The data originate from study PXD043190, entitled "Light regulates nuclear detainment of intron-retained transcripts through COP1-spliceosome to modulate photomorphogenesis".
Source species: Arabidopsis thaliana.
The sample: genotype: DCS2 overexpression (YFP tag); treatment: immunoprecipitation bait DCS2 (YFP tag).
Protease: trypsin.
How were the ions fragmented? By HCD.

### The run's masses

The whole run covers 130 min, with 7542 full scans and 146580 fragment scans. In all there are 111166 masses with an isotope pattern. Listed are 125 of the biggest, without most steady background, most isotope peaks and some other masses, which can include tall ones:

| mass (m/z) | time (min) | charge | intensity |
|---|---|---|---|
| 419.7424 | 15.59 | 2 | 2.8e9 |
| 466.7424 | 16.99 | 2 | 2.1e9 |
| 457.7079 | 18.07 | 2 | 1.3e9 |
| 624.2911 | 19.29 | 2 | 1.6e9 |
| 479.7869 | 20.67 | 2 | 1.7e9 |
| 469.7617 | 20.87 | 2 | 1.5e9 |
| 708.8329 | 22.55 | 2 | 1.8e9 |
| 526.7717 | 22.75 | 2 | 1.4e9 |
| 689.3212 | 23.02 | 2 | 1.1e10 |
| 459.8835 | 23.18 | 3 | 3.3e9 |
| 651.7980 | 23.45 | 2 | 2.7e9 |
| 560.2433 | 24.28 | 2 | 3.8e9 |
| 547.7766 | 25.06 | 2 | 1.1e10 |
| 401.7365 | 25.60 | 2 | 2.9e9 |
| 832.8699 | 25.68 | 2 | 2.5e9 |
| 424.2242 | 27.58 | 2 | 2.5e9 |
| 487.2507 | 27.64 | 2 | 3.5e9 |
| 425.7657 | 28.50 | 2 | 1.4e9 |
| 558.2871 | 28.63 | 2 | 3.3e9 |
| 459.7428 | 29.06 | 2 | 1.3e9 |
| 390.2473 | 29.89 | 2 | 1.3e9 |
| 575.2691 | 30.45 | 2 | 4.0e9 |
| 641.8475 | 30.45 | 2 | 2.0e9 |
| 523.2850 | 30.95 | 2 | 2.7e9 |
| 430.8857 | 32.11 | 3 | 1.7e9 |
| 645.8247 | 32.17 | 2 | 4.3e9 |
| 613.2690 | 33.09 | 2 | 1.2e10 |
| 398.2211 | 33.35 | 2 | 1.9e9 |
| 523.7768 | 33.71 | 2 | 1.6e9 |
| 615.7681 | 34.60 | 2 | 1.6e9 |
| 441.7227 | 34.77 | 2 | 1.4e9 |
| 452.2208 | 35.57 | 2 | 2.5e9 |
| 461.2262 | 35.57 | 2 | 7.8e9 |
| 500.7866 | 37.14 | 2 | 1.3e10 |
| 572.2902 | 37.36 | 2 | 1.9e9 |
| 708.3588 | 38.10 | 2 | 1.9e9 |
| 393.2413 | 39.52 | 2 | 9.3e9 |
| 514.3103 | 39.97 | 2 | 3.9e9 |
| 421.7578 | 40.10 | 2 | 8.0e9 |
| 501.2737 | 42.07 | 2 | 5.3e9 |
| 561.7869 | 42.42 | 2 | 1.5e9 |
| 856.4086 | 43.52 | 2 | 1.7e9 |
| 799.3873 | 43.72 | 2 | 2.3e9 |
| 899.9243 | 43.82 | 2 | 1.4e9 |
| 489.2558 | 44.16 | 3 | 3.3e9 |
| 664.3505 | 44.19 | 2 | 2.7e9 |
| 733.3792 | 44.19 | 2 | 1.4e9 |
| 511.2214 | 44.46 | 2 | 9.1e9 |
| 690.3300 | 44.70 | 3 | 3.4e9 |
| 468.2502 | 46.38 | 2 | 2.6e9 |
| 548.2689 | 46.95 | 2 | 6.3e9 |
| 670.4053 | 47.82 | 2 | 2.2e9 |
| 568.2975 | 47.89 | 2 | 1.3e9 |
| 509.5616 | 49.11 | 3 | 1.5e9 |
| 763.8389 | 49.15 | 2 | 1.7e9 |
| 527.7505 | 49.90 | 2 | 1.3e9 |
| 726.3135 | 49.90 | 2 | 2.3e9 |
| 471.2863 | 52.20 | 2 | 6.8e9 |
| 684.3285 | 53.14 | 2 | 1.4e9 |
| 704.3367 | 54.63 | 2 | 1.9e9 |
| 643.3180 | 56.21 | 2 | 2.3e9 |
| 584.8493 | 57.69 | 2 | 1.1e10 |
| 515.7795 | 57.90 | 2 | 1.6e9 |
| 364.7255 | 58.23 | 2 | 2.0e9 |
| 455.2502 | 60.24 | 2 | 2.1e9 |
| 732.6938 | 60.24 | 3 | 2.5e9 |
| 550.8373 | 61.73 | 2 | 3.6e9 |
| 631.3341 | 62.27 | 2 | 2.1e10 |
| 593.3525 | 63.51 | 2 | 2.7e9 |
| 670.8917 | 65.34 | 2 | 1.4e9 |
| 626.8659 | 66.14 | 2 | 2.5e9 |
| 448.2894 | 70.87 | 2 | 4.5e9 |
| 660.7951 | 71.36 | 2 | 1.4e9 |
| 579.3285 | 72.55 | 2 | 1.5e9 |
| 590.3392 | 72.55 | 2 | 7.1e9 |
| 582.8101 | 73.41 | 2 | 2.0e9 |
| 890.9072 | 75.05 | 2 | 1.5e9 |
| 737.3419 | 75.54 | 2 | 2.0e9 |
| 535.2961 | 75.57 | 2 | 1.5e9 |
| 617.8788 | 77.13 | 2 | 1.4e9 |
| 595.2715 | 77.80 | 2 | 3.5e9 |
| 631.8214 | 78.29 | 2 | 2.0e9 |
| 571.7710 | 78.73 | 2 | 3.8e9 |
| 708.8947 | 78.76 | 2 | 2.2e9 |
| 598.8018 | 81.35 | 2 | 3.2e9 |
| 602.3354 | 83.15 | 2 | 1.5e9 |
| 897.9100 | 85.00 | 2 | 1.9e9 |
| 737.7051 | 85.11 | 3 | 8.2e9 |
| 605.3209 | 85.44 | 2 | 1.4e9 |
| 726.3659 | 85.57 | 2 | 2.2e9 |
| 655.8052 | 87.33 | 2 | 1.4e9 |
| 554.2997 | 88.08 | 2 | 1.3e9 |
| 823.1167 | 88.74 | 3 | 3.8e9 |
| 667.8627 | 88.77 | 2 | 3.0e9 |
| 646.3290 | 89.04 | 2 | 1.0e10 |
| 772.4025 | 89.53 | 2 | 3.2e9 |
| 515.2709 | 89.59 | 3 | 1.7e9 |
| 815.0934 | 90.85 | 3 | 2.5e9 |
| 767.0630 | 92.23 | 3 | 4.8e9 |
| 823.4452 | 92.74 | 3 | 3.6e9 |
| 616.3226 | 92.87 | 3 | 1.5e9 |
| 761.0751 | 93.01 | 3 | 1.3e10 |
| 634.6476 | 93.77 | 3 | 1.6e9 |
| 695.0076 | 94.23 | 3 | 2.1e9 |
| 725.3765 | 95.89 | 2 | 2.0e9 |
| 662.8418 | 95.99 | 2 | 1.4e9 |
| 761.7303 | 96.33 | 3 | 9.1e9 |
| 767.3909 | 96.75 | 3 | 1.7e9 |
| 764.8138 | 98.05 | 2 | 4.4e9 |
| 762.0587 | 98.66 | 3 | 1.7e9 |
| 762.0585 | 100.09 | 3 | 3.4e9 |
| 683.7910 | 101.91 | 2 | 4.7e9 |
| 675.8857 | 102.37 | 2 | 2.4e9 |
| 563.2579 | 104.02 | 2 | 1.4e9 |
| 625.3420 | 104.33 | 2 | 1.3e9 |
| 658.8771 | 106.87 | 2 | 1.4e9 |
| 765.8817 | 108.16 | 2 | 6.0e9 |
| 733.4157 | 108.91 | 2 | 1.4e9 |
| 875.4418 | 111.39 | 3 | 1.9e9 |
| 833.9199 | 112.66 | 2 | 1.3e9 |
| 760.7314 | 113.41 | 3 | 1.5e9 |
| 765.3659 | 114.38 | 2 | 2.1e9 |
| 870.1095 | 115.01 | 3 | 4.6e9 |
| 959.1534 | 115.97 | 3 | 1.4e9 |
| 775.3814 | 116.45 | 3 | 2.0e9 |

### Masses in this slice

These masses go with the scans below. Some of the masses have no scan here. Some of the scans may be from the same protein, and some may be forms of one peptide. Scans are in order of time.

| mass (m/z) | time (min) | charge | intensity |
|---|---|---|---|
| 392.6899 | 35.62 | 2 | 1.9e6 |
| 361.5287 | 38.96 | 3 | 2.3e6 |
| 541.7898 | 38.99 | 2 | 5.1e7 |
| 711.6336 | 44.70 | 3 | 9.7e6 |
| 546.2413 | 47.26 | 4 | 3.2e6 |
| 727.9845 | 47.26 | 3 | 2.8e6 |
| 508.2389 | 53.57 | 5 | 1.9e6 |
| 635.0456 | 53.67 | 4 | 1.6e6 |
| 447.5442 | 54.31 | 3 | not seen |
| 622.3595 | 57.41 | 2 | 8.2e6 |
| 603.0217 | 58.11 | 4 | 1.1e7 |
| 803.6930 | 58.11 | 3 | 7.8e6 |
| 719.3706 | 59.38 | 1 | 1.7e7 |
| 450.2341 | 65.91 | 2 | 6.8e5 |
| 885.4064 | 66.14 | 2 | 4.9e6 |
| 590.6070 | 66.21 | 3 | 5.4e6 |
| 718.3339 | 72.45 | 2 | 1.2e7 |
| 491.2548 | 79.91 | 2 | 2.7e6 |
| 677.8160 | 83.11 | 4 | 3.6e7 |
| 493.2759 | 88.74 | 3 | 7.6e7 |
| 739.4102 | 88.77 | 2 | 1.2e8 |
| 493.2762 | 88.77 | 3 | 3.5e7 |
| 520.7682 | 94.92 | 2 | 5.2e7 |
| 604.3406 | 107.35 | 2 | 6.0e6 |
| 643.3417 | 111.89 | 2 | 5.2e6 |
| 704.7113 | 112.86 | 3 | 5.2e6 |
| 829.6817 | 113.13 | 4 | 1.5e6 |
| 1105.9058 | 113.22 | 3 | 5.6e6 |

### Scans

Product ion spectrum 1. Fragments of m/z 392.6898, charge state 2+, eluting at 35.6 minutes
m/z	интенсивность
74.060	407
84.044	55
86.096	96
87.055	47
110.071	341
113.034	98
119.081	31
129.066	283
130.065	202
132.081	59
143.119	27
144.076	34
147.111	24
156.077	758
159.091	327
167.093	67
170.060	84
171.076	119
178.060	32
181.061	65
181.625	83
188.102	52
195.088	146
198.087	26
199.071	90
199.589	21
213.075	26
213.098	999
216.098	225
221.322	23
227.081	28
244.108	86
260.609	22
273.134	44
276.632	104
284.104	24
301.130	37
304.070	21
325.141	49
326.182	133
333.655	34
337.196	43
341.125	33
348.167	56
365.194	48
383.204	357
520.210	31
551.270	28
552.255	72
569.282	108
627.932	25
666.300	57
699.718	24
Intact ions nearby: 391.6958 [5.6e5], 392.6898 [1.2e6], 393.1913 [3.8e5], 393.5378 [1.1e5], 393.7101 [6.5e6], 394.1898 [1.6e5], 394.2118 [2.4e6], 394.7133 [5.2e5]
Proposed peptide: TNWGIGH
ID confidence: 99%
From: Photosystem I P700 chlorophyll a apoprotein A1 (psaA, P56766)
Identified fragments: a1 at 74.060, imm(L/I) at 86.096, imm(N) at 87.055, imm(H) at 110.071, y1 at 156.077, imm(W) at 159.091, a2 at 188.102, y2-H2O at 195.088, b2-H2O at 198.087, b2-NH3 at 199.071, y2 at 213.098, b2 at 216.098, WG internal at 244.108, NW-CO internal at 273.134, NW internal at 301.130, y3 at 326.182, y6-NH3 2+ at 333.655, y4-H2O at 365.194, y4 at 383.204, y5 at 569.282, y6-NH3 at 666.300

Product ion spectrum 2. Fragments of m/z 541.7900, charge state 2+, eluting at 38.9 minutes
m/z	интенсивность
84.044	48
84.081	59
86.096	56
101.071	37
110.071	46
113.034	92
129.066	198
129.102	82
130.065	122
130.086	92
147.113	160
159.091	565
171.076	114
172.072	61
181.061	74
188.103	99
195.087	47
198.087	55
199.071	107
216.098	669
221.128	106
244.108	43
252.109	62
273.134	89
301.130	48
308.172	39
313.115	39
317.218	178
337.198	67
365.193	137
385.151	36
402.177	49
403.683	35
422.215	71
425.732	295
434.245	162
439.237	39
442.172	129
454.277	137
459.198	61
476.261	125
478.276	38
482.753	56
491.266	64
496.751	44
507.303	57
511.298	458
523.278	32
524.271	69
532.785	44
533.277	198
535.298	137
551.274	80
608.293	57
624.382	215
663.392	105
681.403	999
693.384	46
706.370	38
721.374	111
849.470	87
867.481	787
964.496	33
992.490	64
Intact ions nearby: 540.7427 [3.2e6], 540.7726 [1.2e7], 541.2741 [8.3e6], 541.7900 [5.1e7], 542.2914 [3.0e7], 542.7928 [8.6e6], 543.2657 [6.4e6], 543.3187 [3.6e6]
Compared with scan 1, the neutral mass is about 298.20 Da heavier. Shared peaks include that scan's b2. Shifted by that mass: that scan's y1 to 454.277 (y4 here), y2 to 511.298 (y5 here), y3 to 624.382 (y6 here), y4 to 681.403 (y7 here), y5 to 867.481 (y8 here).
Proposed peptide: TNWGIGHGIK
ID confidence: 99%
From: Photosystem I P700 chlorophyll a apoprotein A1 (psaA, P56766)
Identified fragments: imm(K-NH3) at 84.081, imm(L/I) at 86.096, imm(H) at 110.071, y1-H2O at 129.102, y1-NH3 at 130.086, y1 at 147.113, imm(W) at 159.091, a2 at 188.103, GH internal at 195.087, b2-H2O at 198.087, b2-NH3 at 199.071, b2 at 216.098, WG internal at 244.108, GHG internal at 252.109, NW-CO internal at 273.134, NW internal at 301.130, IGH internal at 308.172, y3 at 317.218, GIGH internal at 365.193, b3-NH3 at 385.151, b3 at 402.177, b8-NH3 2+ at 403.683, y8-NH3 2+ at 425.732, y8 2+ at 434.245, b4-NH3 at 442.172, y4 at 454.277, b4 at 459.198, y9-NH3 2+ at 482.753, y9 2+ at 491.266, y5 at 511.298, precursor-H2O 2+ at 532.785, precursor-NH3 2+ at 533.277, y6 at 624.382, y7 at 681.403, y8 at 867.481, y9-NH3 at 964.496

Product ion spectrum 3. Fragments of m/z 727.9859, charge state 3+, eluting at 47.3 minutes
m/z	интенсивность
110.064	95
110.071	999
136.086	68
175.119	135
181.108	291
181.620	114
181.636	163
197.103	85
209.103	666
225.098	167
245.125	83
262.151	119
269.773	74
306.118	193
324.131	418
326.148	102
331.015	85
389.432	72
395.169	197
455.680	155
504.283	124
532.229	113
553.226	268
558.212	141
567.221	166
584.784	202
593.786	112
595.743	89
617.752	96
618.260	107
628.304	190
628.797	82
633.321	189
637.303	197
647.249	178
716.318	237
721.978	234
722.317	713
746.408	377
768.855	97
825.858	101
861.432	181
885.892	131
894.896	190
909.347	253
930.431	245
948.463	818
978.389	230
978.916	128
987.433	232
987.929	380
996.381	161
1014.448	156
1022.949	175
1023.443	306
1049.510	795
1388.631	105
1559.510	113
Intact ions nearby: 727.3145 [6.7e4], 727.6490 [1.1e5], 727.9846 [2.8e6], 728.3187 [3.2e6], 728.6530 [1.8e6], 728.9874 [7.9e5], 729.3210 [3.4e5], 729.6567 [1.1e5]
Proposed peptide: HADAHDFDSHTSDLEEISR
ID confidence: 99%
From: Photosystem I P700 chlorophyll a apoprotein A1 (psaA, P56766)
Identified fragments: imm(H) at 110.071, y1 at 175.119, a2 at 181.108, SH-CO internal at 197.103, b2 at 209.103, SH internal at 225.098, y2-NH3 at 245.125, y2 at 262.151, b3-H2O at 306.118, b3 at 324.131, SHT internal at 326.148, b4 at 395.169, y4 at 504.283, b5 at 532.229, b10-H2O 2+ at 558.212, b10 2+ at 567.221, y10-H2O 2+ at 584.784, y10 2+ at 593.786, b11 2+ at 617.752, b11 2+ isotope at 618.260, y11-H2O 2+ at 628.304, y11-NH3 2+ at 628.797, y5 at 633.321, y11 2+ at 637.303, b6 at 647.249, precursor-H2O 3+ at 721.978, precursor-NH3 3+ at 722.317, y6 at 746.408, y14 2+ at 825.858, y7 at 861.432, y15-NH3 2+ at 885.892, b8 at 909.347, y8 at 948.463, y17-NH3 2+ at 978.916, y17 2+ at 987.433, y17 2+ isotope at 987.929, b9 at 996.381, y18-NH3 2+ at 1014.448, y18 2+ at 1022.949, y18 2+ isotope at 1023.443, y9 at 1049.510, y12 at 1388.631

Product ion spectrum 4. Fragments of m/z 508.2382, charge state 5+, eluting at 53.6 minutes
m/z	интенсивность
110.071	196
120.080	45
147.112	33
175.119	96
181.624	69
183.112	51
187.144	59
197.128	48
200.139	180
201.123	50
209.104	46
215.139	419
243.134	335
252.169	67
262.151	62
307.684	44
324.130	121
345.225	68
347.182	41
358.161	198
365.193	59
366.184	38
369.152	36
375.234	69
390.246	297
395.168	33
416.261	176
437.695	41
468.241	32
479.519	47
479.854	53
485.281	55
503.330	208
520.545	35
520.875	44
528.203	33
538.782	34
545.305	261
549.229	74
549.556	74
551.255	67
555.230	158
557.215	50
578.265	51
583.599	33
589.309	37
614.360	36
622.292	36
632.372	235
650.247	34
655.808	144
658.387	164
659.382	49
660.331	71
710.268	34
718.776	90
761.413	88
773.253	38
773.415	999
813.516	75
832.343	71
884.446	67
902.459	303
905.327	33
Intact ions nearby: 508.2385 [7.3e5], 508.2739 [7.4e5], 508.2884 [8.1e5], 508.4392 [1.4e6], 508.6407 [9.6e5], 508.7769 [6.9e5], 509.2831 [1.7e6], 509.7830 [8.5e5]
Proposed peptide: NLHADAHDFDSHTSDLEEISRK
ID confidence: 99%
From: Photosystem I P700 chlorophyll a apoprotein A1 (psaA, P56766)
Identified fragments: imm(H) at 110.071, imm(F) at 120.080, y1 at 147.112, a2 at 200.139, y4 2+ at 252.169, y5-H2O 2+ at 307.684, HAD internal at 324.130, b3-H2O at 347.182, DLE internal at 358.161, b3 at 365.193, y3 at 390.246, HADA internal at 395.168, b8 2+ at 437.695, y4 at 503.330, y9 2+ at 538.782, b5 at 551.255, b15 3+ at 555.230, y10 2+ at 589.309, y5-H2O at 614.360, b6 at 622.292, y5 at 632.372, y6 at 761.413, b15 2+ at 832.343

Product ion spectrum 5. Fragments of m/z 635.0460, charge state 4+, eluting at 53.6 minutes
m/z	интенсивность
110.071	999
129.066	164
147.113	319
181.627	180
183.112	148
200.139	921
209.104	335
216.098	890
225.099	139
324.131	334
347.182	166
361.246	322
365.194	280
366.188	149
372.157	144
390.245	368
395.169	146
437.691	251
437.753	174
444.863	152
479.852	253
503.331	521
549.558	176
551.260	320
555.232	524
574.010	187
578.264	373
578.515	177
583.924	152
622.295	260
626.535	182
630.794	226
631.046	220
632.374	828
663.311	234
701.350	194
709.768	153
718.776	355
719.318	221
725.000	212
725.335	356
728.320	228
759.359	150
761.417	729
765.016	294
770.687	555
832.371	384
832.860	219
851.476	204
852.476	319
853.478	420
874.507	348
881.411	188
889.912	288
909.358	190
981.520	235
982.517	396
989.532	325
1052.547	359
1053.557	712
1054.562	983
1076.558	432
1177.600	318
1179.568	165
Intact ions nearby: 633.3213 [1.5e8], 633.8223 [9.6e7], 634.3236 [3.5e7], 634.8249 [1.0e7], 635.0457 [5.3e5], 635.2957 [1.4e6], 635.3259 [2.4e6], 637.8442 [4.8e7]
The same neutral mass as scan 4, at another charge and at about the same time. Recurring here: that scan's b6, b8 2+, b15 3+, y1, y3, y4, y5 and y6.
Proposed peptide: NLHADAHDFDSHTSDLEEISRK
ID confidence: 99%
From: Photosystem I P700 chlorophyll a apoprotein A1 (psaA, P56766)
Identified fragments: imm(H) at 110.071, y1 at 147.113, a2 at 200.139, HA internal at 209.104, SH internal at 225.099, HAD internal at 324.131, b3-H2O at 347.182, b3 at 365.194, y3 at 390.245, HADA internal at 395.169, b8 2+ at 437.691, y7 2+ at 437.753, y4 at 503.331, b5 at 551.260, b15 3+ at 555.232, y20 4+ at 578.264, y20 4+ isotope at 578.515, b6 at 622.295, precursor-NH3 4+ at 630.794, precursor-NH3 4+ isotope at 631.046, y5 at 632.374, y12 2+ at 701.350, y19 3+ at 725.000, y19 3+ isotope at 725.335, b7 at 759.359, y6 at 761.417, y20 3+ at 770.687, y7 at 874.507, y15-NH3 2+ at 881.411, y15 2+ at 889.912, y8 at 989.532, y9 at 1076.558, y10 at 1177.600

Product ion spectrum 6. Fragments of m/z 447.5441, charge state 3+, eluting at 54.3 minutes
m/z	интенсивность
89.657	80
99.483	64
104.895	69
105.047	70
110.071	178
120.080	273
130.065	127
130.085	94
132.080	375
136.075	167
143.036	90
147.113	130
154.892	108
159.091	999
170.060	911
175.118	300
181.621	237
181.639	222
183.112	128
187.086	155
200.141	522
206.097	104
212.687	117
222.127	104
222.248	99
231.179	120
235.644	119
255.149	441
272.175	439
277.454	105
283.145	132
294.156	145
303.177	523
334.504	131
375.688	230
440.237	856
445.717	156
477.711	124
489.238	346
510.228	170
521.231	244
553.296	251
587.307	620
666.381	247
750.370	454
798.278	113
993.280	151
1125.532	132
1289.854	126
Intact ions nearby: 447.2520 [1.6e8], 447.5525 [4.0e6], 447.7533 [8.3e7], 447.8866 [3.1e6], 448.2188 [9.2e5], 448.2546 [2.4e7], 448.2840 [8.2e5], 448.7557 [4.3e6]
Proposed peptide: WLSGM(ox)YFHGAR
ID confidence: 99%
From: Photosystem I P700 chlorophyll a apoprotein A1 (psaA, P56766)
Identified fragments: imm(H) at 110.071, imm(F) at 120.080, imm(Y) at 136.075, imm(W) at 159.091, y1 at 175.118, a2 at 272.175, y5 2+ at 294.156, y3 at 303.177, y6 2+ at 375.688, y4 at 440.237, y8-CH4SO 2+ at 445.717, y8 2+ at 477.711, y9 2+ at 521.231, y5 at 587.307, y6 at 750.370

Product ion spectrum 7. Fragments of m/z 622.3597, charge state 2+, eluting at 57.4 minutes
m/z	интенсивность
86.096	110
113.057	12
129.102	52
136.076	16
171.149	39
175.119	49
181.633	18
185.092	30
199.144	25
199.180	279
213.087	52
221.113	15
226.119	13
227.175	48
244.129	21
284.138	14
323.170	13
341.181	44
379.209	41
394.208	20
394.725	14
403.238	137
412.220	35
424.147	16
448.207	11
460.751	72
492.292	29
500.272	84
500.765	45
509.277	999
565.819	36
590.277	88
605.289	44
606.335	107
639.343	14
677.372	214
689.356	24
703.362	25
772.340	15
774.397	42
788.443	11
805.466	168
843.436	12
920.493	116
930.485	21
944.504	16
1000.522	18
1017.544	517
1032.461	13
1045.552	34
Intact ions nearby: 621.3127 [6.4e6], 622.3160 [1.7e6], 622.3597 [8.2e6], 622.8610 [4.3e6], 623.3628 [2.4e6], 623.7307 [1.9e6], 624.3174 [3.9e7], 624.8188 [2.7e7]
Proposed peptide: LIPDKANLGFR
ID confidence: 99%
From: Photosystem I P700 chlorophyll a apoprotein A1 (psaA, P56766)
Identified fragments: imm(L/I) at 86.096, y1 at 175.119, PD-CO internal at 185.092, a2 at 199.180, PD internal at 213.087, b2 at 227.175, DK internal at 244.129, PDK internal at 341.181, y3 at 379.209, y7-NH3 2+ at 394.725, y7 2+ at 403.238, PDKA internal at 412.220, y8 2+ at 460.751, y4 at 492.292, y9-H2O 2+ at 500.272, y9-NH3 2+ at 500.765, y9 2+ at 509.277, y10 2+ at 565.819, y5 at 606.335, PDKANL internal at 639.343, y6 at 677.372, y7-NH3 at 788.443, y7 at 805.466, y8 at 920.493, y9-NH3 at 1000.522, y9 at 1017.544

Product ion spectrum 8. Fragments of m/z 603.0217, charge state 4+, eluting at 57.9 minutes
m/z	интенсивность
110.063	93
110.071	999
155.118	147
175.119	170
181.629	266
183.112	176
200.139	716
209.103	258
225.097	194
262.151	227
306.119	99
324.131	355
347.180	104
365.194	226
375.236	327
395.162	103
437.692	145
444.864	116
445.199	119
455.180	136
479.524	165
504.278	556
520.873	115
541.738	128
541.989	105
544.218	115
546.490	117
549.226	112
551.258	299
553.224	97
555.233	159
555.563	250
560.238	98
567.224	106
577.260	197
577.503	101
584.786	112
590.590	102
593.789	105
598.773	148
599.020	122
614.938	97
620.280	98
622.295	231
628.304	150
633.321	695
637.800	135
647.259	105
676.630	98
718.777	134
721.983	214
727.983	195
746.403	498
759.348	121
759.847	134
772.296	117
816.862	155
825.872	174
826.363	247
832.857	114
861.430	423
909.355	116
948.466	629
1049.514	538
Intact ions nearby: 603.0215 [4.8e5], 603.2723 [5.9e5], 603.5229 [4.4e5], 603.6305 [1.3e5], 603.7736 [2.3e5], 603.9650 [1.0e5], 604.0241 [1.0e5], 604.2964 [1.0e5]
Compared with scan 4, the neutral mass is about 128.10 Da lighter. The peaks in common include scan 4's b3, b5, b6, b8 2+ and b15 3+. Moved by the same mass: that scan's y3 to 262.151 (y2 here), y4 to 375.236 (y3 here), y5 to 504.278 (y4 here), y6 to 633.321 (y5 here).
Proposed peptide: NLHADAHDFDSHTSDLEEISR
ID confidence: 99%
From: Photosystem I P700 chlorophyll a apoprotein A1 (psaA, P56766)
Identified fragments: imm(H) at 110.071, y1 at 175.119, a2 at 200.139, HA internal at 209.103, SH internal at 225.097, y2 at 262.151, HAD internal at 324.131, b3-H2O at 347.180, b3 at 365.194, y3 at 375.236, b8 2+ at 437.692, y4 at 504.278, b5 at 551.258, b15 3+ at 555.233, b15 3+ isotope at 555.563, y10-H2O 2+ at 584.786, y10 2+ at 593.789, precursor-NH3 4+ at 598.773, precursor-NH3 4+ isotope at 599.020, y16 3+ at 620.280, b6 at 622.295, y11-H2O 2+ at 628.304, y5 at 633.321, y19 3+ at 727.983, y6 at 746.403, b7 at 759.348, y13-NH3 2+ at 759.847, y14-H2O 2+ at 816.862, y14 2+ at 825.872, y7 at 861.430, y8 at 948.466, y9 at 1049.514

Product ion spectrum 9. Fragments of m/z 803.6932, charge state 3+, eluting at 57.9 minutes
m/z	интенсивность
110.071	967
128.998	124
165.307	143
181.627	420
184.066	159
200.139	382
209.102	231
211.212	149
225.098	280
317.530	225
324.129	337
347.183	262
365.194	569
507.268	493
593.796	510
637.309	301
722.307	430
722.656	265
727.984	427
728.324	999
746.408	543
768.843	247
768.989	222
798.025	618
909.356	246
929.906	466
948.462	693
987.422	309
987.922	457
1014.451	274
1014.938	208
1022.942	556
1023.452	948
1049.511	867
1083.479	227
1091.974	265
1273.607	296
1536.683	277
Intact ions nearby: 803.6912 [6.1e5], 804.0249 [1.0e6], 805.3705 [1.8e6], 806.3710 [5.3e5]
Same neutral mass as scan 8, at another charge and at about the same time. Shared peaks include scan 8's b3, y6, y8, y9, y10 2+ and y19 3+.
Proposed peptide: NLHADAHDFDSHTSDLEEISR
ID confidence: 90%
From: Photosystem I P700 chlorophyll a apoprotein A1 (psaA, P56766)
Identified fragments: imm(H) at 110.071, a2 at 200.139, HA internal at 209.102, SH internal at 225.098, HAD internal at 324.129, b3-H2O at 347.183, b3 at 365.194, y10 2+ at 593.796, y11 2+ at 637.309, b13-H2O 2+ at 722.307, y19 3+ at 727.984, y19 3+ isotope at 728.324, y6 at 746.408, precursor-NH3 3+ at 798.025, y16 2+ at 929.906, y8 at 948.462, y17 2+ at 987.422, y17 2+ isotope at 987.922, y18-NH3 2+ at 1014.451, y18 2+ at 1022.942, y18 2+ isotope at 1023.452, y9 at 1049.511, y11 at 1273.607

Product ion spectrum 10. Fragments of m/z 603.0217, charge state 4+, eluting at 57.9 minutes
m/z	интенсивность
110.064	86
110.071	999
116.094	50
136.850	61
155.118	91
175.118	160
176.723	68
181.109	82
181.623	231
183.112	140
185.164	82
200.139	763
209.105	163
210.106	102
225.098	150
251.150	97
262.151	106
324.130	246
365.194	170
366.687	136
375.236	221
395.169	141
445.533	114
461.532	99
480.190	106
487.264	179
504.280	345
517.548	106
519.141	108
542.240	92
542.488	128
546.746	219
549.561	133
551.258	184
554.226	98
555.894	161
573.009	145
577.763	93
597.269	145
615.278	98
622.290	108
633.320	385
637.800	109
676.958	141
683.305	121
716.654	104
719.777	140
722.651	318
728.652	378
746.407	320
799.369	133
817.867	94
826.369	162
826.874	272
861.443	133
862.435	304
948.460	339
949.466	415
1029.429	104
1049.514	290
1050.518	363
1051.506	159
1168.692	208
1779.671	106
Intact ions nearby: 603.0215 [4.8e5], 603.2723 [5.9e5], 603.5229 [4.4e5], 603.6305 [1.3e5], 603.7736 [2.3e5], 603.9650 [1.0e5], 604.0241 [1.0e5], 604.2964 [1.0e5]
Same precursor as scan 8 and at about the same time. Shared peaks include scan 8's y2, y3, y4, y5, y6, y7, y8 and y9.
Proposed peptide: NLHADAHDFDSHTSDLEEISR
ID confidence: 99%
From: Photosystem I P700 chlorophyll a apoprotein A1 (psaA, P56766)
Identified fragments: imm(H) at 110.071, y1 at 175.118, a2 at 200.139, b4-NH3 2+ at 210.106, y2 at 262.151, HAD internal at 324.130, b3 at 365.194, y3 at 375.236, HADA internal at 395.169, y4 at 504.280, b5 at 551.258, b6 at 622.290, y5 at 633.320, b19 3+ at 716.654, y6 at 746.407, y7 at 861.443, y8 at 948.460, y9 at 1049.514, y9 isotope at 1050.518

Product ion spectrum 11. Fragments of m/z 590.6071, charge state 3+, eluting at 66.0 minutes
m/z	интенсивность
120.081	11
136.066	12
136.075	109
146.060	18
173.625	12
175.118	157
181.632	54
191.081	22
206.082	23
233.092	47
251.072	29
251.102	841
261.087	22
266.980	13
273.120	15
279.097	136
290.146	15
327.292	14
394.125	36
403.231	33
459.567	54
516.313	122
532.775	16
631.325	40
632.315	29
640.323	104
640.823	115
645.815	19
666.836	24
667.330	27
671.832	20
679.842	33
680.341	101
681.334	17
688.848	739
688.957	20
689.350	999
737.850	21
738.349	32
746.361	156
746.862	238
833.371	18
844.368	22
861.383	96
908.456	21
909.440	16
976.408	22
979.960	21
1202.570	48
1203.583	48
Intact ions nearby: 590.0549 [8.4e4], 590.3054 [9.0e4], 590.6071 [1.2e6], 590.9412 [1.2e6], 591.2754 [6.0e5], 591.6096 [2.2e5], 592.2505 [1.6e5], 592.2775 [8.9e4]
Proposed peptide: DYDPTNRYNDLLDR
ID confidence: 99%
From: Photosystem I P700 chlorophyll a apoprotein A1 (psaA, P56766)
Identified fragments: imm(Y) at 136.075, y1 at 175.118, a2 at 251.102, b2-H2O at 261.087, y2-NH3 at 273.120, b2 at 279.097, y2 at 290.146, b3 at 394.125, y3 at 403.231, y11 3+ at 459.567, y4 at 516.313, y8 2+ at 532.775, PTNRY internal at 632.315, y10 2+ at 640.323, y10 2+ isotope at 640.823, y11-H2O 2+ at 679.842, y11-NH3 2+ at 680.341, y11 2+ at 688.848, y11 2+ isotope at 689.350, y12-NH3 2+ at 737.850, y12-NH3 2+ isotope at 738.349, y12 2+ at 746.361, y12 2+ isotope at 746.862, y7 at 908.456

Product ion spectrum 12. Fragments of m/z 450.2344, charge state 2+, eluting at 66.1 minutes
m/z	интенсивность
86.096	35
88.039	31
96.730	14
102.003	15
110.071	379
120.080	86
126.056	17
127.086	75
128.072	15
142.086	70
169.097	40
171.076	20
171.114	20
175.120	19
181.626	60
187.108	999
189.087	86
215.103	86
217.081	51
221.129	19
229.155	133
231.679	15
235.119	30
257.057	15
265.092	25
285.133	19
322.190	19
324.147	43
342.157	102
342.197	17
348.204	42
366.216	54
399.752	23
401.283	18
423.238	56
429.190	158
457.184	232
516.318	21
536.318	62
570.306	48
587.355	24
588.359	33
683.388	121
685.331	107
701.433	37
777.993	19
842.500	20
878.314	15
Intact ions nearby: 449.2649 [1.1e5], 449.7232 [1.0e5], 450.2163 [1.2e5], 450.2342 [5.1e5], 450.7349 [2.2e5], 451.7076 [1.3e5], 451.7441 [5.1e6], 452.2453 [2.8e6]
Proposed peptide: SEFLTFR
ID confidence: 85%
From: Photosystem I P700 chlorophyll a apoprotein A1 (psaA, P56766)
Identified fragments: imm(L/I) at 86.096, imm(F) at 120.080, y1 at 175.120, a2 at 189.087, b2 at 217.081, y2 at 322.190, y5 2+ at 342.197, y3 at 423.238, y4 at 536.318, y5 at 683.388

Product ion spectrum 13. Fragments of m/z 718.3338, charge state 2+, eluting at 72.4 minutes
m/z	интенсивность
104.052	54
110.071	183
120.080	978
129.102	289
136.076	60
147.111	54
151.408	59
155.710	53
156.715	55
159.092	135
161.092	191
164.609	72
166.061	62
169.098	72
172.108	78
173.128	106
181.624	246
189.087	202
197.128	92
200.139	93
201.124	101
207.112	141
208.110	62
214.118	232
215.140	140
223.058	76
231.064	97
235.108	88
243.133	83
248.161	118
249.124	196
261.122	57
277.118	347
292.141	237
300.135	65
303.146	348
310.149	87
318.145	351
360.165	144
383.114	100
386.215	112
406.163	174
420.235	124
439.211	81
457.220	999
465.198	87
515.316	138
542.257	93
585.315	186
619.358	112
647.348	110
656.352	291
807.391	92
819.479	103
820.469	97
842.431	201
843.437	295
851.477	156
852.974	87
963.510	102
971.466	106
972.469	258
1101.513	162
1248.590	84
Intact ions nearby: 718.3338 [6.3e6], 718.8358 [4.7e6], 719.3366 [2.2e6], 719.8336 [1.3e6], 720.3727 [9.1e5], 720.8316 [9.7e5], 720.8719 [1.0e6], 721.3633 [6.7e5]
Proposed peptide: TSFEEWAKPGHF
ID confidence: 99%
From: Photosystem I P700 chlorophyll a apoprotein A1 (psaA, P56766)
Identified fragments: imm(H) at 110.071, imm(F) at 120.080, imm(W) at 159.092, a2 at 161.092, b2 at 189.087, AK internal at 200.139, SF-CO internal at 207.112, SF internal at 235.108, FE-CO internal at 249.124, FE internal at 277.118, PGH internal at 292.141, y2 at 303.146, b3-H2O at 318.145, y3 at 360.165, FEE internal at 406.163, KPGH internal at 420.235, y4-H2O at 439.211, y4 at 457.220, b4 at 465.198, y5 at 585.315, y6 at 656.352, y7 at 842.431, y8 at 971.466

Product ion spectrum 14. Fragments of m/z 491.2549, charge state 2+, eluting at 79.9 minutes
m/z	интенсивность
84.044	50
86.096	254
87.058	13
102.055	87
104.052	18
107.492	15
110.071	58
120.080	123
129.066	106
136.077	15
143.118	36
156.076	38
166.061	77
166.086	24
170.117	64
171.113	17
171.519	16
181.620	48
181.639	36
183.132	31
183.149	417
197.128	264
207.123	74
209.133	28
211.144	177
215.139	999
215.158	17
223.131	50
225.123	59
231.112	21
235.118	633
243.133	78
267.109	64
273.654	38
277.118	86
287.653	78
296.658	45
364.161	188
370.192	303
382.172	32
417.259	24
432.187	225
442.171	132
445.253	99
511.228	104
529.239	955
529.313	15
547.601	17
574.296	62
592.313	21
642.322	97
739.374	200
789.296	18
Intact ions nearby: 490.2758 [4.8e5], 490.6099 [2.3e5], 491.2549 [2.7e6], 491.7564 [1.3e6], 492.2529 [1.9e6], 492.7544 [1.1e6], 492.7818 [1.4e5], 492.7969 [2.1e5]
Proposed peptide: EIPLPHEF
ID confidence: 99%
From: Photosystem I P700 chlorophyll a apoprotein A1 (psaA, P56766)
Identified fragments: imm(E-H2O) at 84.044, imm(L/I) at 86.096, a1 at 102.055, imm(H) at 110.071, imm(F) at 120.080, y1 at 166.086, IP-CO internal at 183.149, PH-CO internal at 207.123, IP internal at 211.144, a2 at 215.139, b2-H2O at 225.123, PH internal at 235.118, b2 at 243.133, HE internal at 267.109, y2-H2O at 277.118, PHE internal at 364.161, y6 2+ at 370.192, y3 at 432.187, PLPH internal at 445.253, y4-H2O at 511.228, y4 at 529.239, PLPHE internal at 574.296, y5 at 642.322, y6 at 739.374

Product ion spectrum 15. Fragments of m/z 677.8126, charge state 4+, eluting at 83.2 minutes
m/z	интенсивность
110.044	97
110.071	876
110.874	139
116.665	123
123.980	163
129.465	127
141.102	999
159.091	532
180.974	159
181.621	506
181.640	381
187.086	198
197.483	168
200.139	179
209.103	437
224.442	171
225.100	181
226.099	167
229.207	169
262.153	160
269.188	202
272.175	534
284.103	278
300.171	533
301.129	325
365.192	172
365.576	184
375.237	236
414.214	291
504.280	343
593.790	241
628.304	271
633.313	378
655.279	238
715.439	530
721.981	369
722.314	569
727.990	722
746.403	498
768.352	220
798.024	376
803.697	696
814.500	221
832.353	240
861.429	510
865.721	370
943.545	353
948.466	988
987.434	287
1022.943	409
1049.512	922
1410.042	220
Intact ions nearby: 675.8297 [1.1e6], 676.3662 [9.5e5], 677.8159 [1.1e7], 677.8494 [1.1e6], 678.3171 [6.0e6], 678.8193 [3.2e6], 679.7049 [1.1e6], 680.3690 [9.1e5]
Compared with scan 9, the neutral mass is about 299.16 Da heavier. Recurring here: scan 9's y6, y8, y9, y10 2+, y17 2+, y18 2+ and y19 3+.
Proposed peptide: IWNLHADAHDFDSHTSDLEEISR
ID confidence: 99%
From: Photosystem I P700 chlorophyll a apoprotein A1 (psaA, P56766)
Identified fragments: imm(H) at 110.071, imm(W) at 159.091, HA internal at 209.103, SH internal at 225.100, y2 at 262.153, a2 at 272.175, b2 at 300.171, WN internal at 301.129, y6-NH3 2+ at 365.192, y3 at 375.237, b3 at 414.214, y4 at 504.280, y10 2+ at 593.790, y11-H2O 2+ at 628.304, y5 at 633.313, y19 3+ at 727.990, y6 at 746.403, y13 2+ at 768.352, y21 3+ at 803.697, y7 at 861.429, y22 3+ at 865.721, y8 at 948.466, y17 2+ at 987.434, y18 2+ at 1022.943, y9 at 1049.512

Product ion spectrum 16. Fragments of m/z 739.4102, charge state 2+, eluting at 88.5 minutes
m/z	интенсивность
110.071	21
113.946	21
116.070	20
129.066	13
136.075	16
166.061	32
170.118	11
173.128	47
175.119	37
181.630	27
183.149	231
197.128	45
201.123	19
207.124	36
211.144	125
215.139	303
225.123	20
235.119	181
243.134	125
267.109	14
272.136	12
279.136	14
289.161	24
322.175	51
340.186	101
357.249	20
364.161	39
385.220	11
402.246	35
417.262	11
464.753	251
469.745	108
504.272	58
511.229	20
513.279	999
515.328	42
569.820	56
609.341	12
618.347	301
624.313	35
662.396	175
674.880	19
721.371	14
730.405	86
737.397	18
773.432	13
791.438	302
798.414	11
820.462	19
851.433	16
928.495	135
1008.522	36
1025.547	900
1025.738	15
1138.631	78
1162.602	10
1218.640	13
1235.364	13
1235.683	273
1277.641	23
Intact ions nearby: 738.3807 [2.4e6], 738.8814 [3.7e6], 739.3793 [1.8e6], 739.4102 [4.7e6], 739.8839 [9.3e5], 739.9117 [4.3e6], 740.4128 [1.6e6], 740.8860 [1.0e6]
Compared with scan 14, the neutral mass is about 496.31 Da heavier. The peaks in common include scan 14's b2. Shifted by that mass: that scan's y1 to 662.396 (y5 here), y3 to 928.495 (y7 here), y4 to 1025.547 (y8 here), y5 to 1138.631 (y9 here), y6 to 1235.683 (y10 here).
Proposed peptide: EIPLPHEFILNR
ID confidence: 99%
From: Photosystem I P700 chlorophyll a apoprotein A1 (psaA, P56766)
Identified fragments: imm(H) at 110.071, y1 at 175.119, IP-CO internal at 183.149, PH-CO internal at 207.124, IP internal at 211.144, a2 at 215.139, b2-H2O at 225.123, PH internal at 235.119, b2 at 243.134, HE internal at 267.109, y2-NH3 at 272.136, y2 at 289.161, b3-H2O at 322.175, b3 at 340.186, PHE internal at 364.161, y3-NH3 at 385.220, y3 at 402.246, y7 2+ at 464.753, y8-H2O 2+ at 504.272, PHEF internal at 511.229, y8 2+ at 513.279, y4 at 515.328, y9 2+ at 569.820, y10-H2O 2+ at 609.341, y10 2+ at 618.347, PHEFI internal at 624.313, y5 at 662.396, precursor-H2O 2+ at 730.405, PHEFIL internal at 737.397, y6-H2O at 773.432, y6 at 791.438, b7-H2O at 798.414, y7 at 928.495, y8-NH3 at 1008.522, y8 at 1025.547, y9 at 1138.631, y10 at 1235.683

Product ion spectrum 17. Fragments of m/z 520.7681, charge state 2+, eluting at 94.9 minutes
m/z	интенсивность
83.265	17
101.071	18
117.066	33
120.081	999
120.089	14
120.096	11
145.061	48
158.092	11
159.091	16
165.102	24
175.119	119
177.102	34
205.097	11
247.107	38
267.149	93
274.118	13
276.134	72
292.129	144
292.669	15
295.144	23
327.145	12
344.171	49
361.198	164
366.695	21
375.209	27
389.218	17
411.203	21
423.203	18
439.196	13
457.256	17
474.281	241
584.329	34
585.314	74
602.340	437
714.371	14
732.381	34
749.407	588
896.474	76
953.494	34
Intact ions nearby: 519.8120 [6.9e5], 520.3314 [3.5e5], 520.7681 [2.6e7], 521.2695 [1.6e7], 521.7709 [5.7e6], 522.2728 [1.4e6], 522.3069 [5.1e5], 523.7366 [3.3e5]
Proposed peptide: SGFFQIWR
ID confidence: 99%
From: Photosystem I P700 chlorophyll a apoprotein A1 (psaA, P56766)
Identified fragments: imm(Q) at 101.071, a2 at 117.066, imm(F) at 120.081, b2 at 145.061, y1-NH3 at 158.092, imm(W) at 159.091, y1 at 175.119, GF-CO internal at 177.102, GF internal at 205.097, FF-CO internal at 267.149, b3-H2O at 274.118, FQ internal at 276.134, b3 at 292.129, FF internal at 295.144, y2-NH3 at 344.171, y2 at 361.198, y5-NH3 2+ at 366.695, y5 2+ at 375.209, FQI internal at 389.218, a4 at 411.203, FFQ internal at 423.203, b4 at 439.196, y3-NH3 at 457.256, y3 at 474.281, y4-H2O at 584.329, y4-NH3 at 585.314, y4 at 602.340, y5-NH3 at 732.381, y5 at 749.407, y6 at 896.474, y7 at 953.494

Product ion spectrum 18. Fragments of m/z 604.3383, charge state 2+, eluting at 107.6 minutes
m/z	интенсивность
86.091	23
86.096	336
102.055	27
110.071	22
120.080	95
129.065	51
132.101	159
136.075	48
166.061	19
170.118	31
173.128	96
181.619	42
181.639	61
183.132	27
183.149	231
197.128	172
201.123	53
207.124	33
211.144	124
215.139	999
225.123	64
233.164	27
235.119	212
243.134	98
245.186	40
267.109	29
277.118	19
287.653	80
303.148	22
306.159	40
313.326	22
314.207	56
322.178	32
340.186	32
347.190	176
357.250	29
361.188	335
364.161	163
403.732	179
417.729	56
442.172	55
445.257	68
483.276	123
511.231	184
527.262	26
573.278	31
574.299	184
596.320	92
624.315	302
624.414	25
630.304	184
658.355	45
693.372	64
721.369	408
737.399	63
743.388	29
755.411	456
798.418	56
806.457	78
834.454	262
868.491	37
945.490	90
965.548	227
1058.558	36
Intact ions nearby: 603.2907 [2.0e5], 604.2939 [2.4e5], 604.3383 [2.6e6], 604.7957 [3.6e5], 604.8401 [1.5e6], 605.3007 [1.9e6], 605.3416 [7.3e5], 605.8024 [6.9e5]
Relative to scan 14, the neutral mass is about 226.17 Da heavier. Recurring here: scan 14's b2. Moved by the same mass, divided by the ion's charge: scan 14's y3 to 658.355 (y5 here), y4 to 755.411 (y6 here), y5 to 868.491 (y7 here), y6 to 965.548 (y8 here), y6 2+ to 483.276 (y8 2+ here).
Proposed peptide: EIPLPHEFIL
ID confidence: 99%
From: Photosystem I P700 chlorophyll a apoprotein A1 (psaA, P56766)
Identified fragments: imm(L/I) at 86.096, a1 at 102.055, imm(H) at 110.071, imm(F) at 120.080, y1 at 132.101, IP-CO internal at 183.149, PH-CO internal at 207.124, IP internal at 211.144, a2 at 215.139, b2-H2O at 225.123, PH internal at 235.119, b2 at 243.134, y2 at 245.186, HE internal at 267.109, EF internal at 277.118, b3-H2O at 322.178, b3 at 340.186, PHE internal at 364.161, PLPH internal at 445.257, y8 2+ at 483.276, PHEF internal at 511.231, HEFI internal at 527.262, PLPHE internal at 574.299, PHEFI internal at 624.315, y5 at 658.355, PLPHEF internal at 721.369, y6-H2O at 737.399, y6 at 755.411, b7-H2O at 798.418, y7 at 868.491, b8-H2O at 945.490, y8 at 965.548, b9-H2O at 1058.558

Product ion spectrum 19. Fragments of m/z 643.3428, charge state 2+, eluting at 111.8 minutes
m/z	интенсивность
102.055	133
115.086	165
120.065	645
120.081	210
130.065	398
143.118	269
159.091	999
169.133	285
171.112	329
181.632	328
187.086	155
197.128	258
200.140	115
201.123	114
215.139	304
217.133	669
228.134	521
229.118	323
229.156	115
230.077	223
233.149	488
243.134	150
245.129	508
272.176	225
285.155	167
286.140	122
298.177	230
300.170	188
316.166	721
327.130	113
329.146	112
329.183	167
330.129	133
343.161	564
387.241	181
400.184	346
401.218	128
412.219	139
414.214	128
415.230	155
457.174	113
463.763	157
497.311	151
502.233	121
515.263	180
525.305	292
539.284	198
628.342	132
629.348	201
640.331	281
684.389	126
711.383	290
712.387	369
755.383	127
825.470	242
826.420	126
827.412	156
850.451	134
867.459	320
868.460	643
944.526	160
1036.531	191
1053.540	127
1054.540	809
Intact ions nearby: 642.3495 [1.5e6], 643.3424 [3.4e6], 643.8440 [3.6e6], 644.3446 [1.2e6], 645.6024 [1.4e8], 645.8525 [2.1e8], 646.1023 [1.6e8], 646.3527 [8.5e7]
Proposed peptide: GGLDPVTGGLWLT
ID confidence: 99%
From: Photosystem I P700 chlorophyll a apoprotein A1 (psaA, P56766)
Identified fragments: y1-H2O at 102.055, y1 at 120.065, imm(W) at 159.091, a3 at 200.140, y2-H2O at 215.139, b3 at 228.134, y2 at 233.149, GLD internal at 286.140, PVT internal at 298.177, TGGL internal at 329.183, b4 at 343.161, y3-H2O at 401.218, PVTGG internal at 412.219, GGLW internal at 414.214, PVTGGL internal at 525.305, b6 at 539.284, y6-H2O at 628.342, b7 at 640.331, b10 at 867.459, b11 at 1053.540

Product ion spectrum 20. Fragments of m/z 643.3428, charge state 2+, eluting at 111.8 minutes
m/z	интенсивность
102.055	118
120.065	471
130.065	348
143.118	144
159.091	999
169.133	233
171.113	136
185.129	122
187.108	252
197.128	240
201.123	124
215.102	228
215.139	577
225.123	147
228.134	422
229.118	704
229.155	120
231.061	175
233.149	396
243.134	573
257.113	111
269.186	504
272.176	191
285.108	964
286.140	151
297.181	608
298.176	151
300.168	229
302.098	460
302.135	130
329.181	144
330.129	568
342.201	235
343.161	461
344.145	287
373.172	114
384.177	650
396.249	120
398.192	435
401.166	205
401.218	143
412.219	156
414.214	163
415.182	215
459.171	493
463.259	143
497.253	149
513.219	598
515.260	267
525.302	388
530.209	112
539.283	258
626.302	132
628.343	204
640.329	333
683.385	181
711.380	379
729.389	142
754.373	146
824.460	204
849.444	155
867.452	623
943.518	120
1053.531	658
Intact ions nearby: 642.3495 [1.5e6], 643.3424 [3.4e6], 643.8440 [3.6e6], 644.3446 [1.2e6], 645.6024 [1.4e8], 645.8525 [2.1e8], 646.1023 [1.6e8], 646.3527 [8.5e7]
Same precursor as scan 19 and at about the same time. Recurring here: scan 19's b3, b4, b6, b7, b10, b11, y1 and y2.
Proposed peptide: GGLDPVTGGLWLT
ID confidence: 99%
From: Photosystem I P700 chlorophyll a apoprotein A1 (psaA, P56766)
Identified fragments: y1-H2O at 102.055, y1 at 120.065, imm(W) at 159.091, y2-H2O at 215.139, b3 at 228.134, y2 at 233.149, GLD internal at 286.140, PVT internal at 298.176, TGGL internal at 329.181, b4 at 343.161, y3-H2O at 401.218, PVTGG internal at 412.219, GGLW internal at 414.214, PVTGGL internal at 525.302, b6 at 539.283, y6-H2O at 628.343, b7 at 640.329, y7-H2O at 729.389, b9 at 754.373, b10-H2O at 849.444, b10 at 867.452, y9 at 943.518, b11 at 1053.531

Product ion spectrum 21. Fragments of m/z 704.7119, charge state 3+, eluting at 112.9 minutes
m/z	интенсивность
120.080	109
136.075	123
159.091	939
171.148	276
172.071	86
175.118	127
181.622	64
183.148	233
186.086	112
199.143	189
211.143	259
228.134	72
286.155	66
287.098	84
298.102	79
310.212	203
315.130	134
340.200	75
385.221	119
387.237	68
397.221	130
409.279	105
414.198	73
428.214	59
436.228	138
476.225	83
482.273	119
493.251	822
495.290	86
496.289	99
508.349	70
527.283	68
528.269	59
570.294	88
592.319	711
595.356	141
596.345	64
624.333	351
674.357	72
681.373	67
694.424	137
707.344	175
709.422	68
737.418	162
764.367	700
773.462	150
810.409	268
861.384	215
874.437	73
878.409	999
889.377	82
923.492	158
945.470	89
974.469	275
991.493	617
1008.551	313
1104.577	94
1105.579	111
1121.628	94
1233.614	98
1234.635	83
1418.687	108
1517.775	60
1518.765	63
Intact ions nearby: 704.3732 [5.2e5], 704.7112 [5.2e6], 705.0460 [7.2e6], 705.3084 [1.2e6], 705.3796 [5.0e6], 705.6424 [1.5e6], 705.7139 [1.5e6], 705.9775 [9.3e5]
Proposed peptide: VVWPIVGQEILNGDVGGGFR
ID confidence: 99%
From: Photosystem I P700 chlorophyll a apoprotein A1 (psaA, P56766)
Identified fragments: imm(F) at 120.080, imm(W) at 159.091, a2 at 171.148, NG internal at 172.071, y1 at 175.118, PI-CO internal at 183.148, GQ internal at 186.086, b2 at 199.143, PI internal at 211.143, LN internal at 228.134, VW internal at 286.155, NGD internal at 287.098, PIV internal at 310.212, GQE internal at 315.130, b3 at 385.221, WPI internal at 397.221, VGQE internal at 414.198, GQEI internal at 428.214, y4 at 436.228, y5-NH3 at 476.225, b4 at 482.273, y5 at 493.251, PIVGQ internal at 495.290, VWPI internal at 496.289, y6 at 592.319, b5 at 595.356, PIVGQE internal at 624.333, b6 at 694.424, y7 at 707.344, y8 at 764.367, y9-NH3 at 861.384, y9 at 878.409, y10-NH3 at 974.469, y10 at 991.493, b9 at 1008.551, y11 at 1104.577, y11 isotope at 1105.579, b10 at 1121.628, y12 at 1233.614, y14 at 1418.687, y15 at 1517.775, y15 isotope at 1518.765

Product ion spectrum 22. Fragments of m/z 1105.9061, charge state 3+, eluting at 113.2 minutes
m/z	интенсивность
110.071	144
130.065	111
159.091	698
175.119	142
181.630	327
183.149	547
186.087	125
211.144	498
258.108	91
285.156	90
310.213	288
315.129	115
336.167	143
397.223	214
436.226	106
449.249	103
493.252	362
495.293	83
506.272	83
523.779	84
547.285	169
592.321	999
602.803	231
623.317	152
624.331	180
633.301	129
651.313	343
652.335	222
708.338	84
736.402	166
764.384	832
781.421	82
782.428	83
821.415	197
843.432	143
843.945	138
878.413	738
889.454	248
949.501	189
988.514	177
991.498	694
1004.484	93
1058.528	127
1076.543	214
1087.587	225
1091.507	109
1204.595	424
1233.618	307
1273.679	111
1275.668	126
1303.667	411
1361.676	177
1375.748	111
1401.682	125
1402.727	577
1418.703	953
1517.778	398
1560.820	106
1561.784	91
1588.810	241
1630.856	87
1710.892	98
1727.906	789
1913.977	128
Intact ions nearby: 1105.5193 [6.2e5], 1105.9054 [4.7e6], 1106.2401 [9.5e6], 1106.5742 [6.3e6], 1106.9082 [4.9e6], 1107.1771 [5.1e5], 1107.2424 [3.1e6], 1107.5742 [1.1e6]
Against scan 21, this peptide measures about 1203.58 Da heavier. The peaks in common include scan 21's y4, y5, y6, y9, y10, y12, y14 and y15. Shifted by that mass: scan 21's b2 to 1402.727 (b14 here), b3 to 1588.810 (b15 here).
Proposed peptide: LSDPTHIGPSAQVVWPIVGQEILNGDVGGGFR
ID confidence: 99%
From: Photosystem I P700 chlorophyll a apoprotein A1 (psaA, P56766)
Identified fragments: imm(H) at 110.071, imm(W) at 159.091, y1 at 175.119, PI-CO internal at 183.149, GQ internal at 186.087, PI internal at 211.144, QE internal at 258.108, VGQ internal at 285.156, PIV internal at 310.213, GQE internal at 315.129, PTH internal at 336.167, WPI internal at 397.223, y4 at 436.226, PTHI internal at 449.249, y5 at 493.252, PIVGQ internal at 495.293, PTHIG internal at 506.272, y6 at 592.321, b12 2+ at 602.803, a6 at 623.317, PIVGQE internal at 624.331, b6-H2O at 633.301, b6 at 651.313, b13 2+ at 652.335, a7 at 736.402, b7 at 764.384, b8 at 821.415, b16 2+ at 843.432, y9 at 878.413, b18 2+ at 949.501, y10 at 991.498, b11-H2O at 1058.528, b11 at 1076.543, b12 at 1204.595, y12 at 1233.618, a13 at 1275.668, b13 at 1303.667, y13 at 1361.676, y14-NH3 at 1401.682, b14 at 1402.727, y14 at 1418.703, y15 at 1517.778, a15 at 1560.820, b15 at 1588.810, y16 at 1630.856, y17-NH3 at 1710.892, y17 at 1727.906, y18 at 1913.977

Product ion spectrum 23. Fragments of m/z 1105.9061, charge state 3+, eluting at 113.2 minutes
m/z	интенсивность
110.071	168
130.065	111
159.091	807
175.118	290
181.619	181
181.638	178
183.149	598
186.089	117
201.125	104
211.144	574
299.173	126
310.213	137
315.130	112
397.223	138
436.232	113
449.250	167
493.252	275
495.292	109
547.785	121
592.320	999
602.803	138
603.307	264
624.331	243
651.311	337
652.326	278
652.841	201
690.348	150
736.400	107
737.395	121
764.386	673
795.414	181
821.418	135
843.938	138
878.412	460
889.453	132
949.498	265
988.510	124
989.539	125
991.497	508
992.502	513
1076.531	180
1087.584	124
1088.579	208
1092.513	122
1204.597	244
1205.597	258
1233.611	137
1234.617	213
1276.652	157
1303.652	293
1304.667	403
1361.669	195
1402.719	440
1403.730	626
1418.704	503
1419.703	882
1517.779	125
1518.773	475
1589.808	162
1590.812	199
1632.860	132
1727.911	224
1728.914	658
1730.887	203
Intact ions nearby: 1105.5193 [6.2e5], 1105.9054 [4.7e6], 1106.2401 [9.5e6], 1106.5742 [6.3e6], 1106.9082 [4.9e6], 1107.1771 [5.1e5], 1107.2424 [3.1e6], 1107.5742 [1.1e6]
The same precursor as scan 22 and at about the same time. Recurring here: scan 22's y6, y9, y10, y12, y13, y14, y15 and y17.
Proposed peptide: LSDPTHIGPSAQVVWPIVGQEILNGDVGGGFR
ID confidence: 99%
From: Photosystem I P700 chlorophyll a apoprotein A1 (psaA, P56766)
Identified fragments: imm(H) at 110.071, imm(W) at 159.091, y1 at 175.118, PI-CO internal at 183.149, GQ internal at 186.089, b2 at 201.125, PI internal at 211.144, AQV internal at 299.173, PIV internal at 310.213, GQE internal at 315.130, WPI internal at 397.223, y4 at 436.232, PTHI internal at 449.250, y5 at 493.252, PIVGQ internal at 495.292, y6 at 592.320, b12 2+ at 602.803, b6 at 651.311, b13 2+ at 652.326, a7 at 736.400, b7 at 764.386, b8 at 821.418, y9 at 878.412, b18 2+ at 949.498, y10 at 991.497, y10 isotope at 992.502, b11 at 1076.531, b12 at 1204.597, b12 isotope at 1205.597, y12 at 1233.611, y25 2+ at 1276.652, b13 at 1303.652, y13 at 1361.669, b14 at 1402.719, b27-NH3 2+ at 1403.730, y14 at 1418.704, y15 at 1517.779, y17 at 1727.911

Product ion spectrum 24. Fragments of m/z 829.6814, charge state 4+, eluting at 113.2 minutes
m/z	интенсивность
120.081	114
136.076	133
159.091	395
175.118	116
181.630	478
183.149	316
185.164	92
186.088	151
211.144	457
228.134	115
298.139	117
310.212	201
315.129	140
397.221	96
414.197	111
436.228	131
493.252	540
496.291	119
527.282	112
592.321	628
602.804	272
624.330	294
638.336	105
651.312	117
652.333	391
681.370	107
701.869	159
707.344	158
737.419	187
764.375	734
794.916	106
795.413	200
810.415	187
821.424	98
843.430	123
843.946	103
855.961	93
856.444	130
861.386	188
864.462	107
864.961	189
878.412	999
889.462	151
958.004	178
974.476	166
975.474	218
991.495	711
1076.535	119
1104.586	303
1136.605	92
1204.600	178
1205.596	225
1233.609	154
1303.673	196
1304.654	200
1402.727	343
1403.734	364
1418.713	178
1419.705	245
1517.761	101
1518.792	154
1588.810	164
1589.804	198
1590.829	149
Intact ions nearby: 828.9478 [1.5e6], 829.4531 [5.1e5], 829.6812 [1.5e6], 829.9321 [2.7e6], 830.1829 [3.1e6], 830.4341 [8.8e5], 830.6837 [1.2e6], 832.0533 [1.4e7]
The same neutral mass as scan 22, in a different charge state and at about the same time. Shared peaks include that scan's y4, y5, y6, y9, y10, y12, y14 and y15.
Proposed peptide: LSDPTHIGPSAQVVWPIVGQEILNGDVGGGFR
ID confidence: 99%
From: Photosystem I P700 chlorophyll a apoprotein A1 (psaA, P56766)
Identified fragments: imm(F) at 120.081, imm(W) at 159.091, y1 at 175.118, PI-CO internal at 183.149, GQ internal at 186.088, PI internal at 211.144, QV internal at 228.134, b3-H2O at 298.139, PIV internal at 310.212, GQE internal at 315.129, WPI internal at 397.221, VGQE internal at 414.197, y4 at 436.228, y5 at 493.252, VWPI internal at 496.291, y6 at 592.321, b12 2+ at 602.804, b6 at 651.312, b13 2+ at 652.333, b14 2+ at 701.869, y7 at 707.344, y8 at 764.375, b15 2+ at 794.916, b15 2+ isotope at 795.413, b8 at 821.424, b16 2+ at 843.430, y17-NH3 2+ at 855.961, y9-NH3 at 861.386, y17 2+ at 864.462, y17 2+ isotope at 864.961, y9 at 878.412, y10-NH3 at 974.476, y10 at 991.495, b11 at 1076.535, y11 at 1104.586, b12 at 1204.600, b12 isotope at 1205.596, y12 at 1233.609, b13 at 1303.673, b14 at 1402.727, b27-NH3 2+ at 1403.734, y14 at 1418.713, y14 isotope at 1419.705, y15 at 1517.761, b15 at 1588.810, b15 isotope at 1589.804

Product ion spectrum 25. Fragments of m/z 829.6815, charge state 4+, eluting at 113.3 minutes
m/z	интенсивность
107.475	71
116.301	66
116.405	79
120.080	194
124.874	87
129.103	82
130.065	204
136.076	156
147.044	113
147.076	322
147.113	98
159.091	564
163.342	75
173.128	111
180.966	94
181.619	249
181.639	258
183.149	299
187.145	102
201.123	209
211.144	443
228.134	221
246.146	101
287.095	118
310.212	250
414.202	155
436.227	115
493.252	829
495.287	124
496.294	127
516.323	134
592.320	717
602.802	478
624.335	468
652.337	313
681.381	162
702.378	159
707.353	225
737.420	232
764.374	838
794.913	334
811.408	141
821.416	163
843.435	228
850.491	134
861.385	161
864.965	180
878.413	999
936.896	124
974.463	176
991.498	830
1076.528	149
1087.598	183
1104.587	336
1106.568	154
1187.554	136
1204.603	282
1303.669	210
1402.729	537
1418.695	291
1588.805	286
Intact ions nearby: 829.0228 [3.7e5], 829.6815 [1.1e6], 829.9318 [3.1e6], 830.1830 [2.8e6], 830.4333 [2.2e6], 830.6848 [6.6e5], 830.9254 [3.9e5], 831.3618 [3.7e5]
Same precursor as scan 24 and at about the same time. Shared peaks include that scan's y5, y6, y7, y8, y9, y10, y11 and y14.
Proposed peptide: LSDPTHIGPSAQVVWPIVGQEILNGDVGGGFR
ID confidence: 99%
From: Photosystem I P700 chlorophyll a apoprotein A1 (psaA, P56766)
Identified fragments: imm(F) at 120.080, imm(W) at 159.091, a2 at 173.128, PI-CO internal at 183.149, b2 at 201.123, PI internal at 211.144, QV internal at 228.134, PIV internal at 310.212, VGQE internal at 414.202, y4 at 436.227, y5 at 493.252, VWPI internal at 496.294, y6 at 592.320, b12 2+ at 602.802, PIVGQE internal at 624.335, b13 2+ at 652.337, y7 at 707.353, y8 at 764.374, b15 2+ at 794.913, b8 at 821.416, b16 2+ at 843.435, y9-NH3 at 861.385, y9 at 878.413, y10-NH3 at 974.463, y10 at 991.498, b11 at 1076.528, y11 at 1104.587, b21 2+ at 1106.568, b12-NH3 at 1187.554, b12 at 1204.603, b13 at 1303.669, b14 at 1402.729, y14 at 1418.695, b15 at 1588.805

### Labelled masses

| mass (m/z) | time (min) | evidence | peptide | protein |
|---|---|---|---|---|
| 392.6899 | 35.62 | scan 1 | TNWGIGH | psaA |
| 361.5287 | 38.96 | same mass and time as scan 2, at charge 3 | TNWGIGHGIK | psaA |
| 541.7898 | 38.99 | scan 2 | TNWGIGHGIK | psaA |
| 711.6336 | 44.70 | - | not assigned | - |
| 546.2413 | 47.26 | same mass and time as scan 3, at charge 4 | HADAHDFDSHTSDLEEISR | psaA |
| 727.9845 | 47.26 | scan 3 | HADAHDFDSHTSDLEEISR | psaA |
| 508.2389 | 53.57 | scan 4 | NLHADAHDFDSHTSDLEEISRK | psaA |
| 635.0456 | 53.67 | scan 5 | NLHADAHDFDSHTSDLEEISRK | psaA |
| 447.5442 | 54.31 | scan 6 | WLSGM(ox)YFHGAR | psaA |
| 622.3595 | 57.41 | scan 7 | LIPDKANLGFR | psaA |
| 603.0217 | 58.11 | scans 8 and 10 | NLHADAHDFDSHTSDLEEISR | psaA |
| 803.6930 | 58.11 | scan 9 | NLHADAHDFDSHTSDLEEISR | psaA |
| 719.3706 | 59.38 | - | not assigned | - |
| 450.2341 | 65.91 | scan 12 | SEFLTFR | psaA |
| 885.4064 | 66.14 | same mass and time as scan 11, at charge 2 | DYDPTNRYNDLLDR | psaA |
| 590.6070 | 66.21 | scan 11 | DYDPTNRYNDLLDR | psaA |
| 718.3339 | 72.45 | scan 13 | TSFEEWAKPGHF | psaA |
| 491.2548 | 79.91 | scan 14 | EIPLPHEF | psaA |
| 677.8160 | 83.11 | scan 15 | IWNLHADAHDFDSHTSDLEEISR | psaA |
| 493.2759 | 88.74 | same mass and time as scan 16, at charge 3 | EIPLPHEFILNR | psaA |
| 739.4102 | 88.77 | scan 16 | EIPLPHEFILNR | psaA |
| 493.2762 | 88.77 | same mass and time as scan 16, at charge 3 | EIPLPHEFILNR | psaA |
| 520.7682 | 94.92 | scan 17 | SGFFQIWR | psaA |
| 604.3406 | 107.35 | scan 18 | EIPLPHEFIL | psaA |
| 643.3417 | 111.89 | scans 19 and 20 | GGLDPVTGGLWLT | psaA |
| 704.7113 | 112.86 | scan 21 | VVWPIVGQEILNGDVGGGFR | psaA |
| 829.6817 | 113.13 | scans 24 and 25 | LSDPTHIGPSAQVVWPIVGQEILNGDVGGGFR | psaA |
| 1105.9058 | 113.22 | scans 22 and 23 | LSDPTHIGPSAQVVWPIVGQEILNGDVGGGFR | psaA |

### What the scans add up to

- Scans 1, 2, 3, 4, 5, 6, 7, 8, 9, 10, 11, 12, 13, 14, 15, 16, 17, 18, 19, 20, 21, 22, 23, 24 and 25: 18 peptides of Photosystem I P700 chlorophyll a apoprotein A1 (psaA, P56766). These scans cover residues 21-32, 46-69, 84-94, 102-133, 139-146, 233-244, 270-289, 311-320, 413-426 and 560-570 of its 750 residues.